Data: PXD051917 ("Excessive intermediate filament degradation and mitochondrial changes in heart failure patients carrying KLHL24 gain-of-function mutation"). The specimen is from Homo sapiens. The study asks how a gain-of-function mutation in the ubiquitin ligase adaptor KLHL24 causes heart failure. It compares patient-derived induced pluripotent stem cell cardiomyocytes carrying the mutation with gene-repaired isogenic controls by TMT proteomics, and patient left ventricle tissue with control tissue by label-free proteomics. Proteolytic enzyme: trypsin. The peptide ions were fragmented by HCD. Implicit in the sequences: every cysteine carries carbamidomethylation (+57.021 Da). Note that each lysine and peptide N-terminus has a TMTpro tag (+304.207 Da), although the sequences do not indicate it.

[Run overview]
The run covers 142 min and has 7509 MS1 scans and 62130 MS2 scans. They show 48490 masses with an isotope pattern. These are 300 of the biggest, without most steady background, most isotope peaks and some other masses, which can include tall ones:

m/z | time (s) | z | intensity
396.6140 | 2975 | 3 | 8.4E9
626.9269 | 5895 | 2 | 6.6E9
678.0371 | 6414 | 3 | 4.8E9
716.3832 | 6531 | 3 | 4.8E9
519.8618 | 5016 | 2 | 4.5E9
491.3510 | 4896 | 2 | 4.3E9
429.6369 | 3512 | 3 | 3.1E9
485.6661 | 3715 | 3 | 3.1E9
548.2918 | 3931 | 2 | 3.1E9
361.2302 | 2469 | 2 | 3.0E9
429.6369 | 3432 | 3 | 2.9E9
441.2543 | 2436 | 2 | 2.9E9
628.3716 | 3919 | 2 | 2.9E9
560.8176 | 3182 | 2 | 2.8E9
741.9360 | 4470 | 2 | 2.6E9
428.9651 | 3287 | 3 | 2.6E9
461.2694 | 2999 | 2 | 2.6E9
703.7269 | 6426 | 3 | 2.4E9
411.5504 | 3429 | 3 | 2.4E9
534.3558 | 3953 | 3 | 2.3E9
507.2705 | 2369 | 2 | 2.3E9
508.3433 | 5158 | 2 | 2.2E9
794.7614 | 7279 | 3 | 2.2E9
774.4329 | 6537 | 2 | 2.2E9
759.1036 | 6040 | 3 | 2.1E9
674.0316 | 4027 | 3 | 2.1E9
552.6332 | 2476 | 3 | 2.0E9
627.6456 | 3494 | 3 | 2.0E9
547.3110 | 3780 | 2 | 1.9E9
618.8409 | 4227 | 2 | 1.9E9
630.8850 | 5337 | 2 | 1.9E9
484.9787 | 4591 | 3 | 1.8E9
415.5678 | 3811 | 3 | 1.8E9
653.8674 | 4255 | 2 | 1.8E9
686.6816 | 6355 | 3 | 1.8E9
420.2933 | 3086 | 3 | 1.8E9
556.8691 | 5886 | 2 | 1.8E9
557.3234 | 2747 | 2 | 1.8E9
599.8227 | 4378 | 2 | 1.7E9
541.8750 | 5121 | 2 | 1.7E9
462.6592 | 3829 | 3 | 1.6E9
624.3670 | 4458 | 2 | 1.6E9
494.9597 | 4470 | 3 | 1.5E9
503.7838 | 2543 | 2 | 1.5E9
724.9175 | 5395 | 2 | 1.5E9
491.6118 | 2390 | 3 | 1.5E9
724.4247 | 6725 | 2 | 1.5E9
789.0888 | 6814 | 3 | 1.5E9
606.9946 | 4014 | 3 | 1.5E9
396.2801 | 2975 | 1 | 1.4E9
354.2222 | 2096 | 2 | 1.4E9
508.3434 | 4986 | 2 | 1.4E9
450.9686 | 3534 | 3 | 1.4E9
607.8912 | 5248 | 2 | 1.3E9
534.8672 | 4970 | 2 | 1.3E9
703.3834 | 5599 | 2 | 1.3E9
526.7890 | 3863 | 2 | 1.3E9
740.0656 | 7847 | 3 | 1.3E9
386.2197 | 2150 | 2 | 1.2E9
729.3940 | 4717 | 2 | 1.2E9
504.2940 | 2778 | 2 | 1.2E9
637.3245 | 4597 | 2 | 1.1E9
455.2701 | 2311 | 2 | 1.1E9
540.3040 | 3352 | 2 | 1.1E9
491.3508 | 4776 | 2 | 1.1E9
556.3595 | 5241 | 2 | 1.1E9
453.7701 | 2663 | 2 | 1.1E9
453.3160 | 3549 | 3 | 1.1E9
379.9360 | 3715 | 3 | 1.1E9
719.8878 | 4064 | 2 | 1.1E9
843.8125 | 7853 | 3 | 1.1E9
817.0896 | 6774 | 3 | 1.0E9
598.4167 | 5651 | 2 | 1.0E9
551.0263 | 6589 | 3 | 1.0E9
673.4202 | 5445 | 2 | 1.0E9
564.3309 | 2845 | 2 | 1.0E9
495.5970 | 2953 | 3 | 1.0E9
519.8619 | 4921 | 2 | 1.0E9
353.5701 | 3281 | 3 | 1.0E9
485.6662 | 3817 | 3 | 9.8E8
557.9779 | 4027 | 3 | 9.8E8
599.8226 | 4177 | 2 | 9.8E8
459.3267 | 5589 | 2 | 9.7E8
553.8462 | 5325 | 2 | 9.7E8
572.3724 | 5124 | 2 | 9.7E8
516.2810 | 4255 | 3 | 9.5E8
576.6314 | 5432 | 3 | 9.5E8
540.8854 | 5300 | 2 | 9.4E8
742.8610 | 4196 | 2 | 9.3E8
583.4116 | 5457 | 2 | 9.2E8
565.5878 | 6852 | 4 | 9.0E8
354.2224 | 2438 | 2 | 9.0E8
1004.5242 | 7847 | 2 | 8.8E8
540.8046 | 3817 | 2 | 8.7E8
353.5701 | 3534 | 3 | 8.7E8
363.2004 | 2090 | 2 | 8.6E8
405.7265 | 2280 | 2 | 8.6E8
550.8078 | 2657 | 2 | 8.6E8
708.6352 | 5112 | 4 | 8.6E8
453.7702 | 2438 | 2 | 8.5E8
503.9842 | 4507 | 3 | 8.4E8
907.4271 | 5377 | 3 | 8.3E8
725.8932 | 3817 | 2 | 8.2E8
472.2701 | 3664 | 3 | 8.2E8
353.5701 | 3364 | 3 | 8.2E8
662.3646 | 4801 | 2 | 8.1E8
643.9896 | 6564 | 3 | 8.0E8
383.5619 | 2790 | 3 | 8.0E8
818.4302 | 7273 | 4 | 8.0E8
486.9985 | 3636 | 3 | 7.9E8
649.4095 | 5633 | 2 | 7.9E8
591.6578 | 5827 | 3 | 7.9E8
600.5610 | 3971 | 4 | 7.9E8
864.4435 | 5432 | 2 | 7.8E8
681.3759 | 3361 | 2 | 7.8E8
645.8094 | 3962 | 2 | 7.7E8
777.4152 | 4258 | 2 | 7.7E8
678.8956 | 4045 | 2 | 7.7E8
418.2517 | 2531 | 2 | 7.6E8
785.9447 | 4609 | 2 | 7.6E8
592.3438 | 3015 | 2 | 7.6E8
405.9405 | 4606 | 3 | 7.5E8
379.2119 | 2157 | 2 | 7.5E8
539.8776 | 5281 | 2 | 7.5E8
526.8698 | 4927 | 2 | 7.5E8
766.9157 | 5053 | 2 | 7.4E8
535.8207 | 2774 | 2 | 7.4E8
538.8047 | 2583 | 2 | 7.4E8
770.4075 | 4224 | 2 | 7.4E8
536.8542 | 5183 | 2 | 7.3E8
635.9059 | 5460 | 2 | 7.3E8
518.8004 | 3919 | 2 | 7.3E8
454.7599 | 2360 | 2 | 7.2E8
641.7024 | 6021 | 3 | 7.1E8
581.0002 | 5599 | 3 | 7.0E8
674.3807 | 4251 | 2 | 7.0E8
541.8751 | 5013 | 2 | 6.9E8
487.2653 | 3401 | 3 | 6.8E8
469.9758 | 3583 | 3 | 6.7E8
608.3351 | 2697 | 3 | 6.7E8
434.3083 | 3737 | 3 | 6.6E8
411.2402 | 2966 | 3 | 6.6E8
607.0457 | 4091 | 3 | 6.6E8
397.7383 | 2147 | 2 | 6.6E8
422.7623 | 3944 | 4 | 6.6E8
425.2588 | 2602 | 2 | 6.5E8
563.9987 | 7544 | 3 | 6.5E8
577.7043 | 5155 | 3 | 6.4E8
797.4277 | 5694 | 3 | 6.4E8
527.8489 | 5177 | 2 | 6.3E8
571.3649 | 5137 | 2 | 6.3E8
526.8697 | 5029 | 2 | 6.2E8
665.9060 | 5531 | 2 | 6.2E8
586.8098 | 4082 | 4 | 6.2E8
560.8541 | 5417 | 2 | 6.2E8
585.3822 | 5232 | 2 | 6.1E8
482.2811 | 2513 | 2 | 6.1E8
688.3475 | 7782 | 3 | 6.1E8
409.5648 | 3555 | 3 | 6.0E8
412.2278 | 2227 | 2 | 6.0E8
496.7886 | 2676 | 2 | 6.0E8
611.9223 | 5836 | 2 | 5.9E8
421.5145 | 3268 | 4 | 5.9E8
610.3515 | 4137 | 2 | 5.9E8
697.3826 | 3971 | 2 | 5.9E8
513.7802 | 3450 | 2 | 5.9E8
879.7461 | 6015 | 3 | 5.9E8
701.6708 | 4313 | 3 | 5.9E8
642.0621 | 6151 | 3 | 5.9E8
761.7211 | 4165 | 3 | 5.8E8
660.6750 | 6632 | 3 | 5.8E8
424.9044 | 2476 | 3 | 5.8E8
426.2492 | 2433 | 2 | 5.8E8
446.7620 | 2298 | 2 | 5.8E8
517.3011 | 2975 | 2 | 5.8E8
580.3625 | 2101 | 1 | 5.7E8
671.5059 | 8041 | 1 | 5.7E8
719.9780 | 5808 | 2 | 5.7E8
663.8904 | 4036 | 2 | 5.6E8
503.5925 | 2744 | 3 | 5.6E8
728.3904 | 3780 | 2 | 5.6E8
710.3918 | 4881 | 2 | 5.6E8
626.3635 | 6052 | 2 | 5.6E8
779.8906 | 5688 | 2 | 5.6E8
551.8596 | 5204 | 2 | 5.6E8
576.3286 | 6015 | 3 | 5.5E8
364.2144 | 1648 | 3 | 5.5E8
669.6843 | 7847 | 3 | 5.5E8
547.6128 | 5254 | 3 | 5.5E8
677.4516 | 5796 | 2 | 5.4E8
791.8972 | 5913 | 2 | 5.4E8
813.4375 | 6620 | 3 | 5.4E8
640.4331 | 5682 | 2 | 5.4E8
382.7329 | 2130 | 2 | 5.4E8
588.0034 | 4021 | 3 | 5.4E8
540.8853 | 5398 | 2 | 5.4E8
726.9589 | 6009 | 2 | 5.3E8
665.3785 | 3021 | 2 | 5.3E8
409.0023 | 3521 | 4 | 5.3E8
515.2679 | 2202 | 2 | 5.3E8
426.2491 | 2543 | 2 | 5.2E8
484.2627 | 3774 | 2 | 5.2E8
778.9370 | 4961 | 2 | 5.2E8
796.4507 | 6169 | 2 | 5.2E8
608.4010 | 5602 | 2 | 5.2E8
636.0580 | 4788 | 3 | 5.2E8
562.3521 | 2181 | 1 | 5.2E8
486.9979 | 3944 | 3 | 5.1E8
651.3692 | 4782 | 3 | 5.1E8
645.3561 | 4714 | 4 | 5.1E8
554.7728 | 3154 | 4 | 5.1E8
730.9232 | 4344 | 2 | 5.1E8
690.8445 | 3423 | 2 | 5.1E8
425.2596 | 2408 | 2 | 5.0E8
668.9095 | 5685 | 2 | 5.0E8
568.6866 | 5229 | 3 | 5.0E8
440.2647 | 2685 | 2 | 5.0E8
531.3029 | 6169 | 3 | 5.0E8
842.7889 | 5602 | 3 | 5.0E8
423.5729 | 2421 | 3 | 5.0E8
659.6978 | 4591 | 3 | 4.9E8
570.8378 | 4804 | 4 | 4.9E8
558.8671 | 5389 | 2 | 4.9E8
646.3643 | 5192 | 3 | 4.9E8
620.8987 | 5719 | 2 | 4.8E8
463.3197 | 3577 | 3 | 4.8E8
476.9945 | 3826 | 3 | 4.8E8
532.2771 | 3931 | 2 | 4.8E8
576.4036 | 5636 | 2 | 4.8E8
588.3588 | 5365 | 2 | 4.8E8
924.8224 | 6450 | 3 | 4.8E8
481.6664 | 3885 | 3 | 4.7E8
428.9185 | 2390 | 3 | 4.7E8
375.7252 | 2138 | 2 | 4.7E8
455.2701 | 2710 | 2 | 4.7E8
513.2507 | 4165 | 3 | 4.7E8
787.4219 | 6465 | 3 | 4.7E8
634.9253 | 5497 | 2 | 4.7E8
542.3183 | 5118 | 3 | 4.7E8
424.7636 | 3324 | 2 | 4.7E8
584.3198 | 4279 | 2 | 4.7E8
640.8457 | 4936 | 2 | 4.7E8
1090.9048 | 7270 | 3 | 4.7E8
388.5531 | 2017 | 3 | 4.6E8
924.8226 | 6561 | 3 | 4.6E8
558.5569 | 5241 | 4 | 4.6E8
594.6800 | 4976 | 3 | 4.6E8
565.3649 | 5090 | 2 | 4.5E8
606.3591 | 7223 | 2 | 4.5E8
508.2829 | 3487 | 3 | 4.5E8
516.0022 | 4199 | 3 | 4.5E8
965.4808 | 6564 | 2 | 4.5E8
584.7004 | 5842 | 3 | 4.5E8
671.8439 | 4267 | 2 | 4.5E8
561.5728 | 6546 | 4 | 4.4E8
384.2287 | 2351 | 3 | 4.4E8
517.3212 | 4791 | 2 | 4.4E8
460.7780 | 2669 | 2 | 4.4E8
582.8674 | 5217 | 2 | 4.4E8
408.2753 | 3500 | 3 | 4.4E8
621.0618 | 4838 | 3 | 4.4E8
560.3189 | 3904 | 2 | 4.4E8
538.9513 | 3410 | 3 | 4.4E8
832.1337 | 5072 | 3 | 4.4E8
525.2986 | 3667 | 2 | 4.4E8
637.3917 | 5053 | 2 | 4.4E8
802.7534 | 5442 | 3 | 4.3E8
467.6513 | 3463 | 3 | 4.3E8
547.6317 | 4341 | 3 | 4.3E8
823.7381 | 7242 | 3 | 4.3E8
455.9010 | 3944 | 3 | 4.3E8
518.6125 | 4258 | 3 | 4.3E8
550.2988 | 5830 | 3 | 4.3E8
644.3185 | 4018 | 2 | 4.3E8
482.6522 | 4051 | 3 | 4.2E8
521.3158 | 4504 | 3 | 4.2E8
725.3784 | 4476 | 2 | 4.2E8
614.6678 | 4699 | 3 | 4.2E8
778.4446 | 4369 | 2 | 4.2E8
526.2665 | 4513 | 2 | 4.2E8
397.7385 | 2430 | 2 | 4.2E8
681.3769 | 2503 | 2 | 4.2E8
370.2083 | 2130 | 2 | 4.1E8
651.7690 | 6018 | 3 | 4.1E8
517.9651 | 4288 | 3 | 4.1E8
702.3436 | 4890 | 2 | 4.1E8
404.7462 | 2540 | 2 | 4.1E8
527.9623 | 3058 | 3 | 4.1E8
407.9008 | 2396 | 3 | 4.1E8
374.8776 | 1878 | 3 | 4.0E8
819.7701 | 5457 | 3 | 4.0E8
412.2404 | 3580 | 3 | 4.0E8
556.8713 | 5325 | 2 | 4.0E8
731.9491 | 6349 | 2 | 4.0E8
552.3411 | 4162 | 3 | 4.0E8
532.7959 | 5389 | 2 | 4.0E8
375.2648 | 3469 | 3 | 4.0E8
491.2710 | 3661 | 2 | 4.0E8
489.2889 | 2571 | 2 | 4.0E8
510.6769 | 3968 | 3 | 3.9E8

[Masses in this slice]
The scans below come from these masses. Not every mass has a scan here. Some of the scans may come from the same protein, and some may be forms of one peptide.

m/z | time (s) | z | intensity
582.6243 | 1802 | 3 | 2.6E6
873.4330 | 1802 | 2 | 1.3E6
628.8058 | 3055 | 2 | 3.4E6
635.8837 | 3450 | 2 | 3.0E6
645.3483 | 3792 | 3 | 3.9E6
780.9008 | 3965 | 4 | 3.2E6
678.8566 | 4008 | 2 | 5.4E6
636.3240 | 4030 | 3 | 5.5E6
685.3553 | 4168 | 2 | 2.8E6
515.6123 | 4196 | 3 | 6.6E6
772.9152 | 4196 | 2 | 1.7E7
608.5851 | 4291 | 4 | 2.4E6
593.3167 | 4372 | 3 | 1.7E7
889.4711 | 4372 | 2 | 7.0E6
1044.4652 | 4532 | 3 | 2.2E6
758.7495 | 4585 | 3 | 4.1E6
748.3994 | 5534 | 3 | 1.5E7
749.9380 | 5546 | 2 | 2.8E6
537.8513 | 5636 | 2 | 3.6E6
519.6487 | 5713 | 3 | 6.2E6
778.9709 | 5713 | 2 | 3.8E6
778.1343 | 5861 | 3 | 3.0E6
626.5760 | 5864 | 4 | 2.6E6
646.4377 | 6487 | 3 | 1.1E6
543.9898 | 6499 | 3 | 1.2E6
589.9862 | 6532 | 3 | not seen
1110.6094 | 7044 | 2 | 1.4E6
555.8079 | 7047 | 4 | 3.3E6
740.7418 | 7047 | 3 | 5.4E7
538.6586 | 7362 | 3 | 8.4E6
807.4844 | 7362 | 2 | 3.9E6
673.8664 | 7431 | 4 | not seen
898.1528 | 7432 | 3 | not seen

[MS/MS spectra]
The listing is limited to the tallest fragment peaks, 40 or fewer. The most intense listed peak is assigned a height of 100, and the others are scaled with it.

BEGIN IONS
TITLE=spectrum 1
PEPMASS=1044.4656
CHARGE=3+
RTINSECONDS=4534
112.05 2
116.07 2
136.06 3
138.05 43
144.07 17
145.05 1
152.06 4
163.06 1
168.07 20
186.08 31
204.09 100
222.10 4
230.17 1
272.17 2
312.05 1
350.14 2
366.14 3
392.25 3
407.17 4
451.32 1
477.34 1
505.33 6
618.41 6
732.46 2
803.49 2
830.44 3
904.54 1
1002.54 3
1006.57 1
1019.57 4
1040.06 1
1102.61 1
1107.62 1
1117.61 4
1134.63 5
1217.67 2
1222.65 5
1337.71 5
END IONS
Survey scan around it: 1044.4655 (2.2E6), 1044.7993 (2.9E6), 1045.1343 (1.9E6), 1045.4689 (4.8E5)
Proposed sequence: SIINATDP with an N-glycan of about 1997 Da, composition not settled (probable)
Fragment annotation: y1+ = 116.07, oxonium HexNAc fragment = 138.05, oxonium HexNAc fragment = 144.07, oxonium HexNAc-2H2O = 168.07, oxonium HexNAc-H2O = 186.08, oxonium HexNAc = 204.09, oxonium HexHexNAc = 366.14, b1+ = 392.25, a2+ = 477.34, b2+ = 505.33, b3+ = 618.41, b4+ = 732.46, b5+ = 803.49, b6+ = 904.54, b7-NH3+ = 1002.54, b7+ = 1019.57, Y0+ = 1134.63, Y1+ = 1337.71

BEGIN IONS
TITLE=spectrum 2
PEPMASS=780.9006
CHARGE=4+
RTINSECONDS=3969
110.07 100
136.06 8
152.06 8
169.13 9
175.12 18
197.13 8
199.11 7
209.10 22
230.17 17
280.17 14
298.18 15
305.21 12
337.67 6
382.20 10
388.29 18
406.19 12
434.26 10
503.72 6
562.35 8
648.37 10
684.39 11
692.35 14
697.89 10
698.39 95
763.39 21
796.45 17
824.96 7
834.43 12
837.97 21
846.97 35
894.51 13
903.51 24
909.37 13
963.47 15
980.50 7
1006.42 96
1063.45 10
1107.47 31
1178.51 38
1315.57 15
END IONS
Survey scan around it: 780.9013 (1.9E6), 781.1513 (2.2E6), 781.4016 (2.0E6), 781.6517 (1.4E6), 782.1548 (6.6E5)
Proposed sequence: ENSGAAEKPVTIHATPEGTSEACR (secure)
Fragment annotation: imm. H = 110.07, internal PV-CO = 169.13, y1+ = 175.12, internal PV = 197.13, internal TP = 199.11, internal HA = 209.10, internal PVT-H2O = 280.17, internal PVT = 298.18, whole tag = 305.21, y3+ = 406.19, b1+ = 434.26, y9++ = 503.72, internal EK = 562.35, b13+++ = 648.37, b4+ = 692.35, b8++ = 698.39, b5+ = 763.39, b10++ = 796.45, b6+ = 834.43, b11-H2O++ = 837.97, b11++ = 846.97, b12-H2O++ = 894.51, b12++ = 903.51, y8+ = 909.37, b7+ = 963.47, y9+ = 1006.42, y10+ = 1107.47, y11+ = 1178.51, y12+ = 1315.57

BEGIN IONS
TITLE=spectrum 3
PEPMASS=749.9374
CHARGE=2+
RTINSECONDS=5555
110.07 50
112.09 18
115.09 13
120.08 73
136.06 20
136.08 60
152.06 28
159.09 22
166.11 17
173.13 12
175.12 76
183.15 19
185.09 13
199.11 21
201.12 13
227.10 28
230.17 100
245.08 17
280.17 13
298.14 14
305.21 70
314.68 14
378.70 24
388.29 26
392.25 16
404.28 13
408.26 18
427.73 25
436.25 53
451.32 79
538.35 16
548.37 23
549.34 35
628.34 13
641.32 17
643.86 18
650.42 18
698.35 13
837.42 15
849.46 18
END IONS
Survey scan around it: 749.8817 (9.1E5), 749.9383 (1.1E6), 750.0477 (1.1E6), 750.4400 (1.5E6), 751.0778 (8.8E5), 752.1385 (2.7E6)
Proposed sequence: MIWNAQK (secure)
Fragment annotation: imm. W = 159.09, whole tag = 305.21, a1+ = 408.26, b1+ = 436.25, y1+ = 451.32, b2+ = 549.34, y3+ = 650.42, b4+ = 849.46

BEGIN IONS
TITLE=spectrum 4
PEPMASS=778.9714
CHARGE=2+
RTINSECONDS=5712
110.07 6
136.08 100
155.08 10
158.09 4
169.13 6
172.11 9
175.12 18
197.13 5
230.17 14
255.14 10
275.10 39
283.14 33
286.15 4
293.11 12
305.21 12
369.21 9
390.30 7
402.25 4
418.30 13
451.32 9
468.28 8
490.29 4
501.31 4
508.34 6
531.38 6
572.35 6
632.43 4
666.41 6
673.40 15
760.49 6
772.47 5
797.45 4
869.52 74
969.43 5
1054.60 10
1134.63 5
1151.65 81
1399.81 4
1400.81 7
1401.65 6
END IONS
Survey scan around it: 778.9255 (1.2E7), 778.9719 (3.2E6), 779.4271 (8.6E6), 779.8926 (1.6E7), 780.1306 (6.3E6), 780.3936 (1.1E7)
Proposed sequence: LLTQMSAGK (probable)
Fragment annotation: whole tag = 305.21, a1+ = 390.30, b1+ = 418.30, y1+ = 451.32, y2+ = 508.34, b2+ = 531.38, b3+ = 632.43, y4+ = 666.41, b4+ = 760.49, y5+ = 797.45

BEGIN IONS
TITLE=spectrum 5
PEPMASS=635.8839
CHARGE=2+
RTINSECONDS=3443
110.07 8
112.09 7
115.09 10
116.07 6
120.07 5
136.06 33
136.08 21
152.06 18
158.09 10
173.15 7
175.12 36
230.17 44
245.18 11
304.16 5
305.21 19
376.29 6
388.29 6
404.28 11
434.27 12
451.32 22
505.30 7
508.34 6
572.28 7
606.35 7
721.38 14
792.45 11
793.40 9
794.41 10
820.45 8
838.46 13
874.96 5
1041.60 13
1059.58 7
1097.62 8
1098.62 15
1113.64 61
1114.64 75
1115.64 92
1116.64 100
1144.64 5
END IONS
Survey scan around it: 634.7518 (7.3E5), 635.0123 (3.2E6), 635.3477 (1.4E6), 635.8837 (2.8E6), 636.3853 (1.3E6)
Proposed sequence: no confident match

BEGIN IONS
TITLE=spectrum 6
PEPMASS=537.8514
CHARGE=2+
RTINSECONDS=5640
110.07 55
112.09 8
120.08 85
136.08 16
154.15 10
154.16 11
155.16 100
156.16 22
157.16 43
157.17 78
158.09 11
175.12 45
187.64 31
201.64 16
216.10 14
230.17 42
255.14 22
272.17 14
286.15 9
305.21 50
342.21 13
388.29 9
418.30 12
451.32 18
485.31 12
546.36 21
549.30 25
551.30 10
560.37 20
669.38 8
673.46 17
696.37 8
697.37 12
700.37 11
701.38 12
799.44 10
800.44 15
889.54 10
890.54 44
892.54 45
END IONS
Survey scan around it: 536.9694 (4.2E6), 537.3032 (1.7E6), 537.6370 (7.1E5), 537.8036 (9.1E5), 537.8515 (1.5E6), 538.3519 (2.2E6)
Proposed sequence: LAALVQR (probable)
Fragment annotation: imm. R-NH3 = 112.09, y1-NH3+ = 158.09, y1+ = 175.12, y2-NH3+ = 286.15, whole tag = 305.21, b1+ = 418.30, b3+ = 560.37, b4+ = 673.46

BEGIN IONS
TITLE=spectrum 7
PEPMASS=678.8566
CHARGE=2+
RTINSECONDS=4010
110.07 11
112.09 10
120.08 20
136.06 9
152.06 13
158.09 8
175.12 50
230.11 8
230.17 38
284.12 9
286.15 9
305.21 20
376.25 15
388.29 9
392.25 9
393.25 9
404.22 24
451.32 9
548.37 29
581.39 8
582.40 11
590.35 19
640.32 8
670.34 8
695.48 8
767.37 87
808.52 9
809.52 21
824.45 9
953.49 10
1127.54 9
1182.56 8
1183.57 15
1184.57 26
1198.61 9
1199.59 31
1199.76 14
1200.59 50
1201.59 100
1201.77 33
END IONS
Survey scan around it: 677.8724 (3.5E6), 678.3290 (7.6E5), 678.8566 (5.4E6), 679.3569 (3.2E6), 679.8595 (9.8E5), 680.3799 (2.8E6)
Proposed sequence: AVDSFETQR (secure)
Fragment annotation: imm. R-NH3 = 112.09, imm. F = 120.08, y1-NH3+ = 158.09, y1+ = 175.12, y2-NH3+ = 286.15, whole tag = 305.21, b1+ = 376.25, y3+ = 404.22, b3+ = 590.35, y6+ = 767.37, b5+ = 824.45, b6+ = 953.49

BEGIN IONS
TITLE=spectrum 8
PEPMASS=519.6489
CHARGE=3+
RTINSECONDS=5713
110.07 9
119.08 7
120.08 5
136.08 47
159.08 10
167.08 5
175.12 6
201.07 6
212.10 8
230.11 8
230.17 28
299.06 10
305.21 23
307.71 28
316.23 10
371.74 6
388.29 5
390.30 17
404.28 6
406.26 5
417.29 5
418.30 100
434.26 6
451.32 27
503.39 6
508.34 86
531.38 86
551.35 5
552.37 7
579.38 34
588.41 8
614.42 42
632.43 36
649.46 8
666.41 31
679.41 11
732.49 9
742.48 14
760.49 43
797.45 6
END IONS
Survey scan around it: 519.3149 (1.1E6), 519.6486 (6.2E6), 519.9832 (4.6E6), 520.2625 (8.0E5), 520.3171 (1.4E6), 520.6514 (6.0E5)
Same neutral mass as scan 4, in a different charge state and at about the same time. Recurring here: scan 4's b1+, b2+, b3+, b4+, y1+, y2+, y4+ and y5+.
Proposed sequence: LLTQMSAGK (secure)
Fragment annotation: internal SA = 159.08, internal TQ-H2O = 212.10, internal TQ = 230.11, whole tag = 305.21, a1+ = 390.30, b1+ = 418.30, y1+ = 451.32, a2+ = 503.39, y2+ = 508.34, b2+ = 531.38, y3+ = 579.38, b3-H2O+ = 614.42, b3+ = 632.43, y4+ = 666.41, a4+ = 732.49, b4-H2O+ = 742.48, b4+ = 760.49, y5+ = 797.45

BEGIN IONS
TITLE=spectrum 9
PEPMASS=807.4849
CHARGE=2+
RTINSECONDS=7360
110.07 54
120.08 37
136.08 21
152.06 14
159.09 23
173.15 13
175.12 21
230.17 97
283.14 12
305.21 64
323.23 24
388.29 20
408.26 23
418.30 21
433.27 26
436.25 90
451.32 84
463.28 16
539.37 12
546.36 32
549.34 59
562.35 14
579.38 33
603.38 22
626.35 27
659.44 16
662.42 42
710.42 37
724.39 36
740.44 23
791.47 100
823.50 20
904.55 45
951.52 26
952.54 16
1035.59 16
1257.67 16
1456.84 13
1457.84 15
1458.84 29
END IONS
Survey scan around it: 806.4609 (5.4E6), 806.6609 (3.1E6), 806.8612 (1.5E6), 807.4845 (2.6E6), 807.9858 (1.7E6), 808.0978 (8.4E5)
Proposed sequence: MILEIMQK (secure)
Fragment annotation: whole tag = 305.21, a1+ = 408.26, b1+ = 436.25, y1+ = 451.32, b2+ = 549.34, y2-NH3+ = 562.35, y2+ = 579.38, b3+ = 662.42, y3+ = 710.42, b4+ = 791.47, y4+ = 823.50, b5+ = 904.55, y5+ = 952.54, b6+ = 1035.59

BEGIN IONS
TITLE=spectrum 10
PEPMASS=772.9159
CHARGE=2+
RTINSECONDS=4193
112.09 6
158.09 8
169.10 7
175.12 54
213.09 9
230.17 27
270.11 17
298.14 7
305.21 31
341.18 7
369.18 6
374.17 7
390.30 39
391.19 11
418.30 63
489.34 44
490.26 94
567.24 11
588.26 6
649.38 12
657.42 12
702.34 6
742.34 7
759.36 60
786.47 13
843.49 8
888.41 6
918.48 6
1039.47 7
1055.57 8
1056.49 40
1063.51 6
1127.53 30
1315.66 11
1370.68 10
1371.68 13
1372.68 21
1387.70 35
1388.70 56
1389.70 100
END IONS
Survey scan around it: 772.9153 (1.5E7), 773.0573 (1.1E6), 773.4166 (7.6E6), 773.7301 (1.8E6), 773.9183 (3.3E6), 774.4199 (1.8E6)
Proposed sequence: IAPAEGPDVSER (secure)
Fragment annotation: imm. R-NH3 = 112.09, y1-NH3+ = 158.09, internal AP = 169.10, y1+ = 175.12, internal PD = 213.09, internal GPD = 270.11, internal PAE = 298.14, whole tag = 305.21, internal APAE = 369.18, y3-NH3+ = 374.17, a1+ = 390.30, y3+ = 391.19, b1+ = 418.30, b2+ = 489.34, y4+ = 490.26, internal PAEGPD = 567.24, y5-NH3+ = 588.26, b4+ = 657.42, y6+ = 702.34, y7-NH3+ = 742.34, y7+ = 759.36, b5+ = 786.47, b6+ = 843.49, y8+ = 888.41, y10-NH3+ = 1039.47, b8+ = 1055.57, y10+ = 1056.49, y11+ = 1127.53

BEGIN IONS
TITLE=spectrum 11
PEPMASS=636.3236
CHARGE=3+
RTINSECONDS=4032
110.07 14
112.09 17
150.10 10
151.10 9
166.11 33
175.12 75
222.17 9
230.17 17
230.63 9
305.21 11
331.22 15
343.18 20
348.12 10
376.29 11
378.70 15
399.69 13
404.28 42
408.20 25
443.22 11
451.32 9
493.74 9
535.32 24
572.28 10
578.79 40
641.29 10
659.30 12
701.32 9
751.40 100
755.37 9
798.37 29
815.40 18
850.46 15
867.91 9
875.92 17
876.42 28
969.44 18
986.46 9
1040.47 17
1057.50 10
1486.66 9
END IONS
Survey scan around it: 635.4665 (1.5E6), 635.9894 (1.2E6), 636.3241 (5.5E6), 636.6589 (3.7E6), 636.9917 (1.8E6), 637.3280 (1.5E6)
Proposed sequence: VMTDVAGNPEEERR (secure)
Fragment annotation: imm. R-NH3 = 112.09, y2++ = 166.11, y1+ = 175.12, y3++ = 230.63, whole tag = 305.21, y2+ = 331.22, internal MTD = 348.12, a1+ = 376.29, y6-NH3++ = 399.69, b1+ = 404.28, y6++ = 408.20, y8++ = 493.74, b2+ = 535.32, y4-NH3+ = 572.28, y10++ = 578.79, internal PEEER = 641.29, y5-NH3+ = 701.32, b4+ = 751.40, y6-NH3+ = 798.37, y6+ = 815.40, b5+ = 850.46, y8-NH3+ = 969.44, y8+ = 986.46, y9-NH3+ = 1040.47, y9+ = 1057.50, y13-NH3+ = 1486.66

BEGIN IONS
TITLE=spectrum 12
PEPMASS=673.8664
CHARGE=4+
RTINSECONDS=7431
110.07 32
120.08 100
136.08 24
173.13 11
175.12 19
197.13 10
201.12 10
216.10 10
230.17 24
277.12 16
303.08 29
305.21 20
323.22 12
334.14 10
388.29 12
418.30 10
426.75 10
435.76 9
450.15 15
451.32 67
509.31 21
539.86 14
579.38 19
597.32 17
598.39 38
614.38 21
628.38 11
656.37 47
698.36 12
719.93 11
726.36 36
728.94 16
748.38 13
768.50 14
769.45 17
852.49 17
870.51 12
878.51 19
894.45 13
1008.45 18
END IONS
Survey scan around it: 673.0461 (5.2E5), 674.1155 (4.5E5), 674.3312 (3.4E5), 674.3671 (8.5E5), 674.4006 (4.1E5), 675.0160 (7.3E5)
Proposed sequence: FGFLTVTNLGVENMNHYK (probable)
Fragment annotation: imm. H = 110.07, imm. F = 120.08, imm. Y = 136.08, internal TV-CO = 173.13, internal TV = 201.12, internal TN = 216.10, whole tag = 305.21, y1+ = 451.32, b2+ = 509.31, y2+ = 614.38, a3+ = 628.38, b3+ = 656.37, y9++ = 698.36, b4+ = 769.45, b5-H2O+ = 852.49, b5+ = 870.51

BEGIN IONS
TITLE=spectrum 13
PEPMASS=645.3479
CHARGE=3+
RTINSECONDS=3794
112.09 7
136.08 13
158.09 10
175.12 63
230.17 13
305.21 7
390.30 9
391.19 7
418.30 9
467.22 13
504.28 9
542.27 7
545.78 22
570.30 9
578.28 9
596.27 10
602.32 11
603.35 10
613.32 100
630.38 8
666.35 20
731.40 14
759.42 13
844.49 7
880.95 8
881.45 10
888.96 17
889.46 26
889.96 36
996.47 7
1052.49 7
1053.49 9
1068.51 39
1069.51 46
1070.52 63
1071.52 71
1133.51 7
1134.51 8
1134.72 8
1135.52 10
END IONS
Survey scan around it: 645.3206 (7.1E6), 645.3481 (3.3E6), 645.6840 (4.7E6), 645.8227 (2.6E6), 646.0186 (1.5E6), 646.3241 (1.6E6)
Proposed sequence: RANENSNIQVLSER (probable)
Fragment annotation: imm. R-NH3 = 112.09, y1-NH3+ = 158.09, y1+ = 175.12, whole tag = 305.21, y3+ = 391.19, y4+ = 504.28, b7++ = 545.78, b8++ = 602.32, y5+ = 603.35, b9++ = 666.35, y6+ = 731.40, y7+ = 844.49

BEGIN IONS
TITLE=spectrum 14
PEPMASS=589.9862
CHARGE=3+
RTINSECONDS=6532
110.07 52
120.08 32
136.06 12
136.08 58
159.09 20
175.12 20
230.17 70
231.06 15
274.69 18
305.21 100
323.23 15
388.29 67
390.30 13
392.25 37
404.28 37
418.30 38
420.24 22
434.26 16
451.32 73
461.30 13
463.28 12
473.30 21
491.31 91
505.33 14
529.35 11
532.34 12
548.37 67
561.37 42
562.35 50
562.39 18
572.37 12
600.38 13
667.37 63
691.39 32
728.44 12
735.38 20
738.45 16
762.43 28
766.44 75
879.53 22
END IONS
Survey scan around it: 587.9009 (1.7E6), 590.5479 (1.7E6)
Proposed sequence: ISADAMM[Oxidation]QALLGAR (uncertain); ISADAM[Oxidation]MQALLGAR (uncertain)
The peaks do not settle the modification site.
Fragment annotation (first sequence): y1+ = 175.12, whole tag = 305.21, a1+ = 390.30, b1+ = 418.30, b2+ = 505.33, y5+ = 529.35, a3+ = 548.37, y6+ = 600.38, b4+ = 691.39, y7+ = 728.44, b5+ = 762.43

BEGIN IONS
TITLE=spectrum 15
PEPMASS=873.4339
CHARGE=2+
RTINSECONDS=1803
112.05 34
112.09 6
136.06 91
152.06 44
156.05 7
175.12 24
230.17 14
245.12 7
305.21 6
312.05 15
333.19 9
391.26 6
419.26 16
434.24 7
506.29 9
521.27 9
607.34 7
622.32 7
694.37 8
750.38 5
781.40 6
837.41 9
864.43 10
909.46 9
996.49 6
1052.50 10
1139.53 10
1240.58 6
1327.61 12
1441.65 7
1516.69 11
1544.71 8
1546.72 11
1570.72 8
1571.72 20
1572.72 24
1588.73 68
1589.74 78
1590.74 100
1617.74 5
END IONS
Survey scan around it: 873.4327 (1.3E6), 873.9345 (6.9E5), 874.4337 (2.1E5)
Proposed sequence: NSTSSQSQTSTASR (secure)
Fragment annotation: imm. R-NH3 = 112.09, y1+ = 175.12, y2-NH3+ = 245.12, whole tag = 305.21, y3+ = 333.19, a1+ = 391.26, b1+ = 419.26, y4+ = 434.24, b2+ = 506.29, y5+ = 521.27, b3+ = 607.34, y6+ = 622.32, b4+ = 694.37, y7+ = 750.38, b5+ = 781.40, y8+ = 837.41, parent-H2O++ = 864.43, b6+ = 909.46, b7+ = 996.49, y10+ = 1052.50, y11+ = 1139.53, y12+ = 1240.58, y13+ = 1327.61

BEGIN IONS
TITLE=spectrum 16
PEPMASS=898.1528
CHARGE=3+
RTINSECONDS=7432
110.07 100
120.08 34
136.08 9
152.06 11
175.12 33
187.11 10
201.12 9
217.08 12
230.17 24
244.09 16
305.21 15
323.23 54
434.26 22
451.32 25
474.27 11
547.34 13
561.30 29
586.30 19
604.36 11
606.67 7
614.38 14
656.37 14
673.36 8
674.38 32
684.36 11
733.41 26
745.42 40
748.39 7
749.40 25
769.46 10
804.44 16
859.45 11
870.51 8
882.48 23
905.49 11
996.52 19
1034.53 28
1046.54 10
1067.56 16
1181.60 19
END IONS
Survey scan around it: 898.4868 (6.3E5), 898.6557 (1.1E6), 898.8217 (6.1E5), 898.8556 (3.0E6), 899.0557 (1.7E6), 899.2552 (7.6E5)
Same neutral mass as scan 12, at another charge and at about the same time. Recurring here: that scan's b3+, b4+, b5+, y1+ and y2+.
Proposed sequence: FGFLTVTNLGVENMNHYK (probable)
Fragment annotation: imm. H = 110.07, imm. F = 120.08, imm. Y = 136.08, whole tag = 305.21, y1+ = 451.32, y2+ = 614.38, b3+ = 656.37, b4+ = 769.46, b5+ = 870.51, y5+ = 996.52

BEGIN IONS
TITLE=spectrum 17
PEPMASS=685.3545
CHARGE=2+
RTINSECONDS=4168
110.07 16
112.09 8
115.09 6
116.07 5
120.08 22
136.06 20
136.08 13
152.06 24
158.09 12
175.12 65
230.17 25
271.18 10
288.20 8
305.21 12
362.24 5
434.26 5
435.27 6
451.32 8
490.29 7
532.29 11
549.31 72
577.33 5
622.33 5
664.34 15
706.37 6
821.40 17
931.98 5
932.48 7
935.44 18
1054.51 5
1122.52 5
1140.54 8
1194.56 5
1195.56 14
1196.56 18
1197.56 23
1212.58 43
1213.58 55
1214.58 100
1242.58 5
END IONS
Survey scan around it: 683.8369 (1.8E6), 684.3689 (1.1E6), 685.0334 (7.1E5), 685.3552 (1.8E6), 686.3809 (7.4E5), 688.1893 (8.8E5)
Proposed sequence: GQSEDNFLR (secure)
Fragment annotation: imm. R-NH3 = 112.09, imm. F = 120.08, y1-NH3+ = 158.09, y1+ = 175.12, y2-NH3+ = 271.18, y2+ = 288.20, whole tag = 305.21, b1+ = 362.24, y3+ = 435.27, b2+ = 490.29, y4-NH3+ = 532.29, y4+ = 549.31, b3+ = 577.33, y5+ = 664.34, b4+ = 706.37, b5+ = 821.40, b6+ = 935.44

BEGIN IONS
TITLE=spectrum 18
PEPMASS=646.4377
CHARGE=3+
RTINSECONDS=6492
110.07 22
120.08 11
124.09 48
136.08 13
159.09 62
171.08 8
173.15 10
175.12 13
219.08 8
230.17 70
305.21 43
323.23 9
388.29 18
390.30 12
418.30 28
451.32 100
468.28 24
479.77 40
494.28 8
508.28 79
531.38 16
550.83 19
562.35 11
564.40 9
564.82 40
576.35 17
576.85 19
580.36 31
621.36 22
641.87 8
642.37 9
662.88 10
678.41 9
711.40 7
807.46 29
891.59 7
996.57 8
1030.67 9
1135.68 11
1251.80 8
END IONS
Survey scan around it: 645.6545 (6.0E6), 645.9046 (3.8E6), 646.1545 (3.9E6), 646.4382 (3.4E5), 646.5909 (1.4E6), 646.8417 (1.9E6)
Proposed sequence: IIPVDKLVK (probable)
Fragment annotation: whole tag = 305.21, a1+ = 390.30, b1+ = 418.30, y1+ = 451.32, b2+ = 531.38

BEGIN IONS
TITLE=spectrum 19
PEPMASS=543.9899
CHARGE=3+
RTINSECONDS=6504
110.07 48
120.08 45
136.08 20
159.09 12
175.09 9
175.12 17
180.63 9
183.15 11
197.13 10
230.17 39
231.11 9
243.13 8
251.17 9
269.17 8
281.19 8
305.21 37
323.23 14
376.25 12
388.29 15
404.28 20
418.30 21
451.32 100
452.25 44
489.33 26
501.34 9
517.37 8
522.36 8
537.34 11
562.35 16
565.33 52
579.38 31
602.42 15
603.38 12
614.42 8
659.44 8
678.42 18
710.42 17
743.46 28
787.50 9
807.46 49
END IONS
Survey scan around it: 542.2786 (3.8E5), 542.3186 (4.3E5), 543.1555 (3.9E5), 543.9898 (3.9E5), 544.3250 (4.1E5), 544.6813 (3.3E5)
Against scan 9, the neutral mass is about 15.99 Da heavier. Recurring here: that scan's y1+, y2+ and y3+. Moved by the same mass: scan 9's b1+ to 452.25, b2+ to 565.33, b3+ to 678.42, b4+ to 807.46.
Proposed sequence: M[Oxidation]ILEIMQK (secure)
Fragment annotation: whole tag = 305.21, y1+ = 451.32, b1+ = 452.25, b2-CH4SO+ = 501.34, a2+ = 537.34, y2-NH3+ = 562.35, b2+ = 565.33, y2+ = 579.38, b3-CH4SO+ = 614.42, b3+ = 678.42, y3+ = 710.42, b4-CH4SO+ = 743.46, b4+ = 807.46

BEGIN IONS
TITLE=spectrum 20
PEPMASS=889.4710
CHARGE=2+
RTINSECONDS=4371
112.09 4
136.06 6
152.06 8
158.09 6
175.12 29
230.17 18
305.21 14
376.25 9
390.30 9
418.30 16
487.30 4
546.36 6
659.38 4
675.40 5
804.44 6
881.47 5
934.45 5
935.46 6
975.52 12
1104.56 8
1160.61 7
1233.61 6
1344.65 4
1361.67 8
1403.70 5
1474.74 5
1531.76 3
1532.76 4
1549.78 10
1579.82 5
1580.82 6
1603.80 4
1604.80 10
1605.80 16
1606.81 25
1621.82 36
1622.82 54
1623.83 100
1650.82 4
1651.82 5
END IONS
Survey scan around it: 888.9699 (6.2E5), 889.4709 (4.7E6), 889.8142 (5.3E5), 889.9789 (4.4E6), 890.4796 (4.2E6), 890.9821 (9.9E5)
Proposed sequence: ANENSNIQVLSER (probable)
Fragment annotation: imm. R-NH3 = 112.09, y1-NH3+ = 158.09, y1+ = 175.12, whole tag = 305.21, b1+ = 376.25, b6+ = 934.45, b12+ = 1603.80

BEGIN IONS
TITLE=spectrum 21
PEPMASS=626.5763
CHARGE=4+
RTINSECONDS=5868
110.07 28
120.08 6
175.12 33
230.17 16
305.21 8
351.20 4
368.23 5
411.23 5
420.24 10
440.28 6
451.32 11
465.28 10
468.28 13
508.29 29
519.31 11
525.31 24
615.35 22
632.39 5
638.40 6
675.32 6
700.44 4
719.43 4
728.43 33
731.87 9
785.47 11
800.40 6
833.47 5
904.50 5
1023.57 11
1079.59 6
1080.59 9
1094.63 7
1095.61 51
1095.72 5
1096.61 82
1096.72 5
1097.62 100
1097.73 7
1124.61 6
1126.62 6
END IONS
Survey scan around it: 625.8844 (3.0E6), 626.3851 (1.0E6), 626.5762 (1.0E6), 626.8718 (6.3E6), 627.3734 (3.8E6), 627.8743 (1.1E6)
Proposed sequence: DVLSNAHIQNELEREFER (secure)
Fragment annotation: imm. H = 110.07, imm. F = 120.08, y1+ = 175.12, whole tag = 305.21, b1+ = 420.24, b2+ = 519.31, b3+ = 632.39, y10++ = 675.32, b4+ = 719.43, y11++ = 731.87, y12++ = 800.40, b5+ = 833.47, b6+ = 904.50

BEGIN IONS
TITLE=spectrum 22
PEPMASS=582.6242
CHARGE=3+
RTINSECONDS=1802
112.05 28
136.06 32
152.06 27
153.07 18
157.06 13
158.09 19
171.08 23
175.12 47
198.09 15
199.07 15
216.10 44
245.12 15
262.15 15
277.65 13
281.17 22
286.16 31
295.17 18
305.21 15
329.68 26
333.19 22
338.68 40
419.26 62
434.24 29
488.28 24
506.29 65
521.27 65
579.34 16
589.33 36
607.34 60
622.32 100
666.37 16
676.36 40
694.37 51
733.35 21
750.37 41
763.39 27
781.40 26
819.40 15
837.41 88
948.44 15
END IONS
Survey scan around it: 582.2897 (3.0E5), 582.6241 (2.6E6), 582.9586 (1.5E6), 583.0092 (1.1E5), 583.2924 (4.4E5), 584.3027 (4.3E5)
Same neutral mass as scan 15, in a different charge state and at about the same time. The peaks in common include scan 15's b5+, y1+, y3+, y4+, y5+, y6+, y7+ and y8+.
Proposed sequence: NSTSSQSQTSTASR (secure)
Fragment annotation: y1-NH3+ = 158.09, y1+ = 175.12, internal SQ-H2O = 198.09, internal SQ = 216.10, y2-NH3+ = 245.12, y2+ = 262.15, whole tag = 305.21, y3+ = 333.19, b1+ = 419.26, y4+ = 434.24, b2-H2O+ = 488.28, b2+ = 506.29, y5+ = 521.27, a3+ = 579.34, b3-H2O+ = 589.33, b3+ = 607.34, y6+ = 622.32, a4+ = 666.37, b4-H2O+ = 676.36, b4+ = 694.37, y7-NH3+ = 733.35, y7+ = 750.37, b5-H2O+ = 763.39, b5+ = 781.40, y8-H2O+ = 819.40, y8+ = 837.41, y9-NH3+ = 948.44

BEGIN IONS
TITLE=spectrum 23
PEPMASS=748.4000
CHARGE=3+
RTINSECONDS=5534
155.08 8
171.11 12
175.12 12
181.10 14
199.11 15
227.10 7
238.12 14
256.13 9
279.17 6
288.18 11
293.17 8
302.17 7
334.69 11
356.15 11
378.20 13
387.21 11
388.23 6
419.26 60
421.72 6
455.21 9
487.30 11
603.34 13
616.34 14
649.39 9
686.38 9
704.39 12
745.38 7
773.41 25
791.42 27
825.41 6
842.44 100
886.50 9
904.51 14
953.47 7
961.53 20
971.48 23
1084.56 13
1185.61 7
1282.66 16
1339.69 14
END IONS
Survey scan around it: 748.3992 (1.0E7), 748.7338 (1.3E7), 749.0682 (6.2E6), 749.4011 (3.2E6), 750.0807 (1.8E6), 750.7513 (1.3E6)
Proposed sequence: NPSTSLGPTLEPEEVVNR (secure)
Fragment annotation: internal GP = 155.08, internal LG = 171.11, y1+ = 175.12, internal PT-H2O = 181.10, internal PT = 199.11, internal EP = 227.10, internal GPT-H2O = 238.12, internal GPT = 256.13, internal EPE = 356.15, y3+ = 388.23, b1+ = 419.26, y7++ = 421.72, internal PEEV = 455.21, y4+ = 487.30, b3+ = 603.34, y5+ = 616.34, b4-H2O+ = 686.38, b4+ = 704.39, y6+ = 745.38, b5-H2O+ = 773.41, b5+ = 791.42, y7-NH3+ = 825.41, y7+ = 842.44, b6-H2O+ = 886.50, b6+ = 904.51, y8-H2O+ = 953.47, b7+ = 961.53, y8+ = 971.48, y9+ = 1084.56, y10+ = 1185.61, y11+ = 1282.66, y12+ = 1339.69

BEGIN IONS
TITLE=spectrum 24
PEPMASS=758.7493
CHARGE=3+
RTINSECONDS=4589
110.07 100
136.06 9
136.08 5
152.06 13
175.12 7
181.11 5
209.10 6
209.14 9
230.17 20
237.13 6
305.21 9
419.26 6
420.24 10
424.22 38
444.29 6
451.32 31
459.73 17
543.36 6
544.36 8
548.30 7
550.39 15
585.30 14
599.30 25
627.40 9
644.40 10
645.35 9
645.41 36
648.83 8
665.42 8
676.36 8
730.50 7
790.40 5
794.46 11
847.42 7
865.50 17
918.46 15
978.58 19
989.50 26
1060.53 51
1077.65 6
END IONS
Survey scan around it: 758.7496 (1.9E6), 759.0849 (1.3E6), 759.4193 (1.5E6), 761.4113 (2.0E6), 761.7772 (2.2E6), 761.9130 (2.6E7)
Proposed sequence: NEQNGAAAHVIAEDVK (secure)
Fragment annotation: imm. H = 110.07, internal AH-CO = 181.11, internal AH = 209.10, internal HV-CO = 209.14, internal HV = 237.13, whole tag = 305.21, b1+ = 419.26, y1+ = 451.32, b2+ = 548.30, y2+ = 550.39, b9++ = 599.30, b10++ = 648.83, y3+ = 665.42, b3+ = 676.36, b4+ = 790.40, y4+ = 794.46, b5+ = 847.42, y5+ = 865.50, b6+ = 918.46, y6+ = 978.58, b7+ = 989.50, b8+ = 1060.53, y7+ = 1077.65

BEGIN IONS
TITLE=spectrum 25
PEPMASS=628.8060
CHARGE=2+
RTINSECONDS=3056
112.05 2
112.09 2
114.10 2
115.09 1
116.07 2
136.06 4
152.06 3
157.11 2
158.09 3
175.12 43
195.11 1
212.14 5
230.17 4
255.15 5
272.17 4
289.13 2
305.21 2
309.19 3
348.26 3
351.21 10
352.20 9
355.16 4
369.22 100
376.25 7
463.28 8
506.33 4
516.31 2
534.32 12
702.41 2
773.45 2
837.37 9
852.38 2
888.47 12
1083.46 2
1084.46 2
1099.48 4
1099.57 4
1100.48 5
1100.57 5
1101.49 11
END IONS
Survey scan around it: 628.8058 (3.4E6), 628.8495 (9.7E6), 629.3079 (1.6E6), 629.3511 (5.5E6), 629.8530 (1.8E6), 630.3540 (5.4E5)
Proposed sequence: DANCSVMR (probable)
Fragment annotation: imm. R-NH3 = 112.09, y1-H2O+ = 157.11, y1-NH3+ = 158.09, y1+ = 175.12, y2-NH3+ = 289.13, whole tag = 305.21, a2+ = 463.28, y7+ = 837.37, b5+ = 852.38
Likely interfering peptide: ASAPAADPPR/2 at m/z 628.85, with y2+ = 272.17, y3+ = 369.22, b3+ = 534.32, b5+ = 702.41, b6+ = 773.45, b7+ = 888.47

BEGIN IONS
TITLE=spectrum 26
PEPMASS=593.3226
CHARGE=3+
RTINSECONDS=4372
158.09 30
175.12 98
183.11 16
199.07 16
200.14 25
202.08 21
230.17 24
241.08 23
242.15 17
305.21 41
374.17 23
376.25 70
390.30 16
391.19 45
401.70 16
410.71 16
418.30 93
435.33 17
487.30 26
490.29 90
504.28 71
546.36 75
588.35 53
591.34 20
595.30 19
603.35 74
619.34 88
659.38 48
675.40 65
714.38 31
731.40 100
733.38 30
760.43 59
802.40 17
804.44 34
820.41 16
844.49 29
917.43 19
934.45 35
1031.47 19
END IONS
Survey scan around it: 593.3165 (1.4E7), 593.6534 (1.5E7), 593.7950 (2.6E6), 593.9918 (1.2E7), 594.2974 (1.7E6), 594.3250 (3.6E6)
The same neutral mass as scan 20, at another charge and at about the same time. Recurring here: that scan's b1+, b6+ and y1+.
Proposed sequence: ANENSNIQVLSER (probable)
Fragment annotation: y1-NH3+ = 158.09, y1+ = 175.12, internal NS = 202.08, internal IQ = 242.15, whole tag = 305.21, y3-NH3+ = 374.17, b1+ = 376.25, y3+ = 391.19, b2+ = 490.29, y4+ = 504.28, a3+ = 591.34, y5+ = 603.35, b3+ = 619.34, y6-NH3+ = 714.38, y6+ = 731.40, b4+ = 733.38, b5-H2O+ = 802.40, b5+ = 820.41, y7+ = 844.49, b6-NH3+ = 917.43, b6+ = 934.45

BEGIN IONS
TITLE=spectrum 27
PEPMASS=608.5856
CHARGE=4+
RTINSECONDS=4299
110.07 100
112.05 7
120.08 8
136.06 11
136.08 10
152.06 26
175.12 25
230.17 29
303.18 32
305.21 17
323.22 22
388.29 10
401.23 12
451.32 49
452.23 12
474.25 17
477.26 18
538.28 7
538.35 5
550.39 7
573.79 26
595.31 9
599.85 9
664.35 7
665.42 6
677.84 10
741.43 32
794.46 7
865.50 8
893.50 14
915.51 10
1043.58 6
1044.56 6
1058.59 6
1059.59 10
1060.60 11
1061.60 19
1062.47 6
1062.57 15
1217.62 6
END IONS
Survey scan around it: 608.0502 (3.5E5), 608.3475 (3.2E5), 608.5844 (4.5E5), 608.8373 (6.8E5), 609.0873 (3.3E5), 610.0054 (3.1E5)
Relative to scan 24, this peptide measures about 157.09 Da heavier. The peaks in common include that scan's y1+, y2+, y3+, y4+ and y5+. Shifted by that mass, divided by the ion's charge: scan 24's b8+ to 1217.62 (b9+ here), b9++ to 677.84 (b10++ here).
Proposed sequence: RNEQN[Deamidated]GAAAHVIAEDVK (probable); RN[Deamidated]EQNGAAAHVIAEDVK (outside chance)
The peaks do not settle the modification site.
Fragment annotation (first sequence): imm. H = 110.07, whole tag = 305.21, y1+ = 451.32, b10+++ = 452.23, b5++ = 474.25, b7++ = 538.28, y2+ = 550.39, b8++ = 573.79, y3+ = 665.42, b10++ = 677.84, y4+ = 794.46, y5+ = 865.50, b9+ = 1217.62

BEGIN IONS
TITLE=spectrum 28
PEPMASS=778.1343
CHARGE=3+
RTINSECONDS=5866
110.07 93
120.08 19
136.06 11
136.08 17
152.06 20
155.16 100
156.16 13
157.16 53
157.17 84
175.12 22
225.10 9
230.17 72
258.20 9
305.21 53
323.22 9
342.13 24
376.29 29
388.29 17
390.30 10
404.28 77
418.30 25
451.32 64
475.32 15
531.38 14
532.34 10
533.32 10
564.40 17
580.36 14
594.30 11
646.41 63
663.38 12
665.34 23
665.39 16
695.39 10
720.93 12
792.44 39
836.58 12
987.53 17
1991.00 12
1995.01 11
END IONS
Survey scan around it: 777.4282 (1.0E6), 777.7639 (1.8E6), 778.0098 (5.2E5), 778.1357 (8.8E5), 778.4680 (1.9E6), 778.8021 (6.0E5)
Proposed sequence: VKPFMTGAAEQIK (probable)
Fragment annotation: imm. F = 120.08, whole tag = 305.21, a1+ = 376.29, b1+ = 404.28, y1+ = 451.32, b4-NH3++ = 532.34, y2+ = 564.40, b8++ = 720.93, b2+ = 836.58
Likely interfering peptide: LLDPEDISVDHPDEK/3 at m/z 777.42, with b2+ = 531.38, y2+ = 580.36, b3+ = 646.41, y3+ = 695.39, y4+ = 792.44, b6+ = 987.53

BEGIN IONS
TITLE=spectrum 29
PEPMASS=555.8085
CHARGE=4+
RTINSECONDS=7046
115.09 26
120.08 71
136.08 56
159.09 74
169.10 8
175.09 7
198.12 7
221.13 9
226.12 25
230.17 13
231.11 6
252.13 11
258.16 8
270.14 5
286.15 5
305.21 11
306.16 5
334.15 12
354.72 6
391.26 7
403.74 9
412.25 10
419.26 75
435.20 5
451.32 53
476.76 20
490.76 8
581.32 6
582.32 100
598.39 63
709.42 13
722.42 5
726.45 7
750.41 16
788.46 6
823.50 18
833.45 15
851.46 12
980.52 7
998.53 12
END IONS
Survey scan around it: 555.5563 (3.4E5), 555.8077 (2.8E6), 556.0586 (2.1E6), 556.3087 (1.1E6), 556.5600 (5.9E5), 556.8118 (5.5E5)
Proposed sequence: NYPATFWVNPQFK (secure)
Fragment annotation: imm. F = 120.08, imm. Y = 136.08, imm. W = 159.09, internal PA = 169.10, internal PQ-CO = 198.12, internal PQ = 226.12, internal PAT-H2O = 252.13, internal WV-CO = 258.16, internal PAT = 270.14, internal WV = 286.15, whole tag = 305.21, internal FW-CO = 306.16, internal FW = 334.15, a1+ = 391.26, y4-NH3++ = 403.74, y4++ = 412.25, b1+ = 419.26, internal TFW = 435.20, y1+ = 451.32, b2+ = 582.32, y2+ = 598.39, y3-NH3+ = 709.42, a4+ = 722.42, y3+ = 726.45, b4+ = 750.41, y4+ = 823.50, b5-H2O+ = 833.45, b5+ = 851.46, b6-H2O+ = 980.52, b6+ = 998.53

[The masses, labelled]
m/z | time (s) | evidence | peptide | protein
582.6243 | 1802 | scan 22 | NSTSSQSQTSTASR | FIP1L1
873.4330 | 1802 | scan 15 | NSTSSQSQTSTASR | FIP1L1
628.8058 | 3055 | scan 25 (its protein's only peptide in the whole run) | DANCSVMR | TNPO3 (rests on one peptide)
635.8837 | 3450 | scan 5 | unassigned | -
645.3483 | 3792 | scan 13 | RANENSNIQVLSER | FIP1L1
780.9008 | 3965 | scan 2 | ENSGAAEKPVTIHATPEGTSEACR | IGF2BP2
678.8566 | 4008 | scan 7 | AVDSFETQR | PTPN9
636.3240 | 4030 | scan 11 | VMTDVAGNPEEERR | SMARCD3
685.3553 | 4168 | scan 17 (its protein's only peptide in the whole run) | GQSEDNFLR | ZNF652 (rests on one peptide)
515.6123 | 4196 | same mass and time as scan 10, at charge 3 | IAPAEGPDVSER | IGF2BP2
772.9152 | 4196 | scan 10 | IAPAEGPDVSER | IGF2BP2
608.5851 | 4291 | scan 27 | RNEQN[Deamidated]GAAAHVIAEDVK (site uncertain) | POLR2A
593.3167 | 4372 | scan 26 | ANENSNIQVLSER | FIP1L1
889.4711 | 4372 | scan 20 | ANENSNIQVLSER | FIP1L1
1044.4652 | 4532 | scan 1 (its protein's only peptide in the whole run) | SIINATDP carrying about 1997 Da of N-glycan of unsettled composition | TIMP3 (rests on one peptide)
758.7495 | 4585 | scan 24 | NEQNGAAAHVIAEDVK | POLR2A
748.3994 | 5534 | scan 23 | NPSTSLGPTLEPEEVVNR | HSD17B11
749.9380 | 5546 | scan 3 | MIWNAQK | POLR2A
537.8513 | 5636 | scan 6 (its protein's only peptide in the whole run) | LAALVQR | CCDC85B (rests on one peptide)
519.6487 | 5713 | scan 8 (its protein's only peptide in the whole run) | LLTQMSAGK | TRAPPC6B (rests on one peptide)
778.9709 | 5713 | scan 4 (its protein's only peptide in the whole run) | LLTQMSAGK | TRAPPC6B (rests on one peptide)
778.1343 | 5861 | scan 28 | VKPFMTGAAEQIK | TPT1 (or a close relative)
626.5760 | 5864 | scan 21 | DVLSNAHIQNELEREFER | POLR2A
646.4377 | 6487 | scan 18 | IIPVDKLVK | MAPRE1
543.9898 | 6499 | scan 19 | M[Oxidation]ILEIMQK | IGF2BP2
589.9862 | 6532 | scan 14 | ISADAMM[Oxidation]QALLGAR (site uncertain) | TNNI3
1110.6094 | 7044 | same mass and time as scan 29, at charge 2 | NYPATFWVNPQFK | CAPN1
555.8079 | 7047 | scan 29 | NYPATFWVNPQFK | CAPN1
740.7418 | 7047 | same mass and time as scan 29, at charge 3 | NYPATFWVNPQFK | CAPN1
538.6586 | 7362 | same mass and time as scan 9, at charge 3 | MILEIMQK | IGF2BP2
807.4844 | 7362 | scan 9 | MILEIMQK | IGF2BP2
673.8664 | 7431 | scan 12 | FGFLTVTNLGVENMNHYK | PTPN9
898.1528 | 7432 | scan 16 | FGFLTVTNLGVENMNHYK | PTPN9

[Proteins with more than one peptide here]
- Scans 2, 9, 10 and 19: 3 peptides of Insulin-like growth factor 2 mRNA-binding protein 2 (IGF2BP2, Q9Y6M1). These scans cover residues 233-264 and 463-474 of its 599 residues.
- Scans 3, 21, 24 and 27: 4 peptides of DNA-directed RNA polymerase II subunit RPB1 (POLR2A, P24928). These scans cover residues 292-308, 941-958 and 986-992 of its 1970 residues.
- Scans 7, 12 and 16: 2 peptides of Tyrosine-protein phosphatase non-receptor type 9 (PTPN9, P43378). These scans cover residues 138-146 and 426-443 of its 593 residues.
- Scans 13, 15, 20, 22 and 26: 3 peptides of Pre-mRNA 3'-end-processing factor FIP1 (FIP1L1, Q6UN15). These scans cover residues 273-286 and 331-344 of its 594 residues.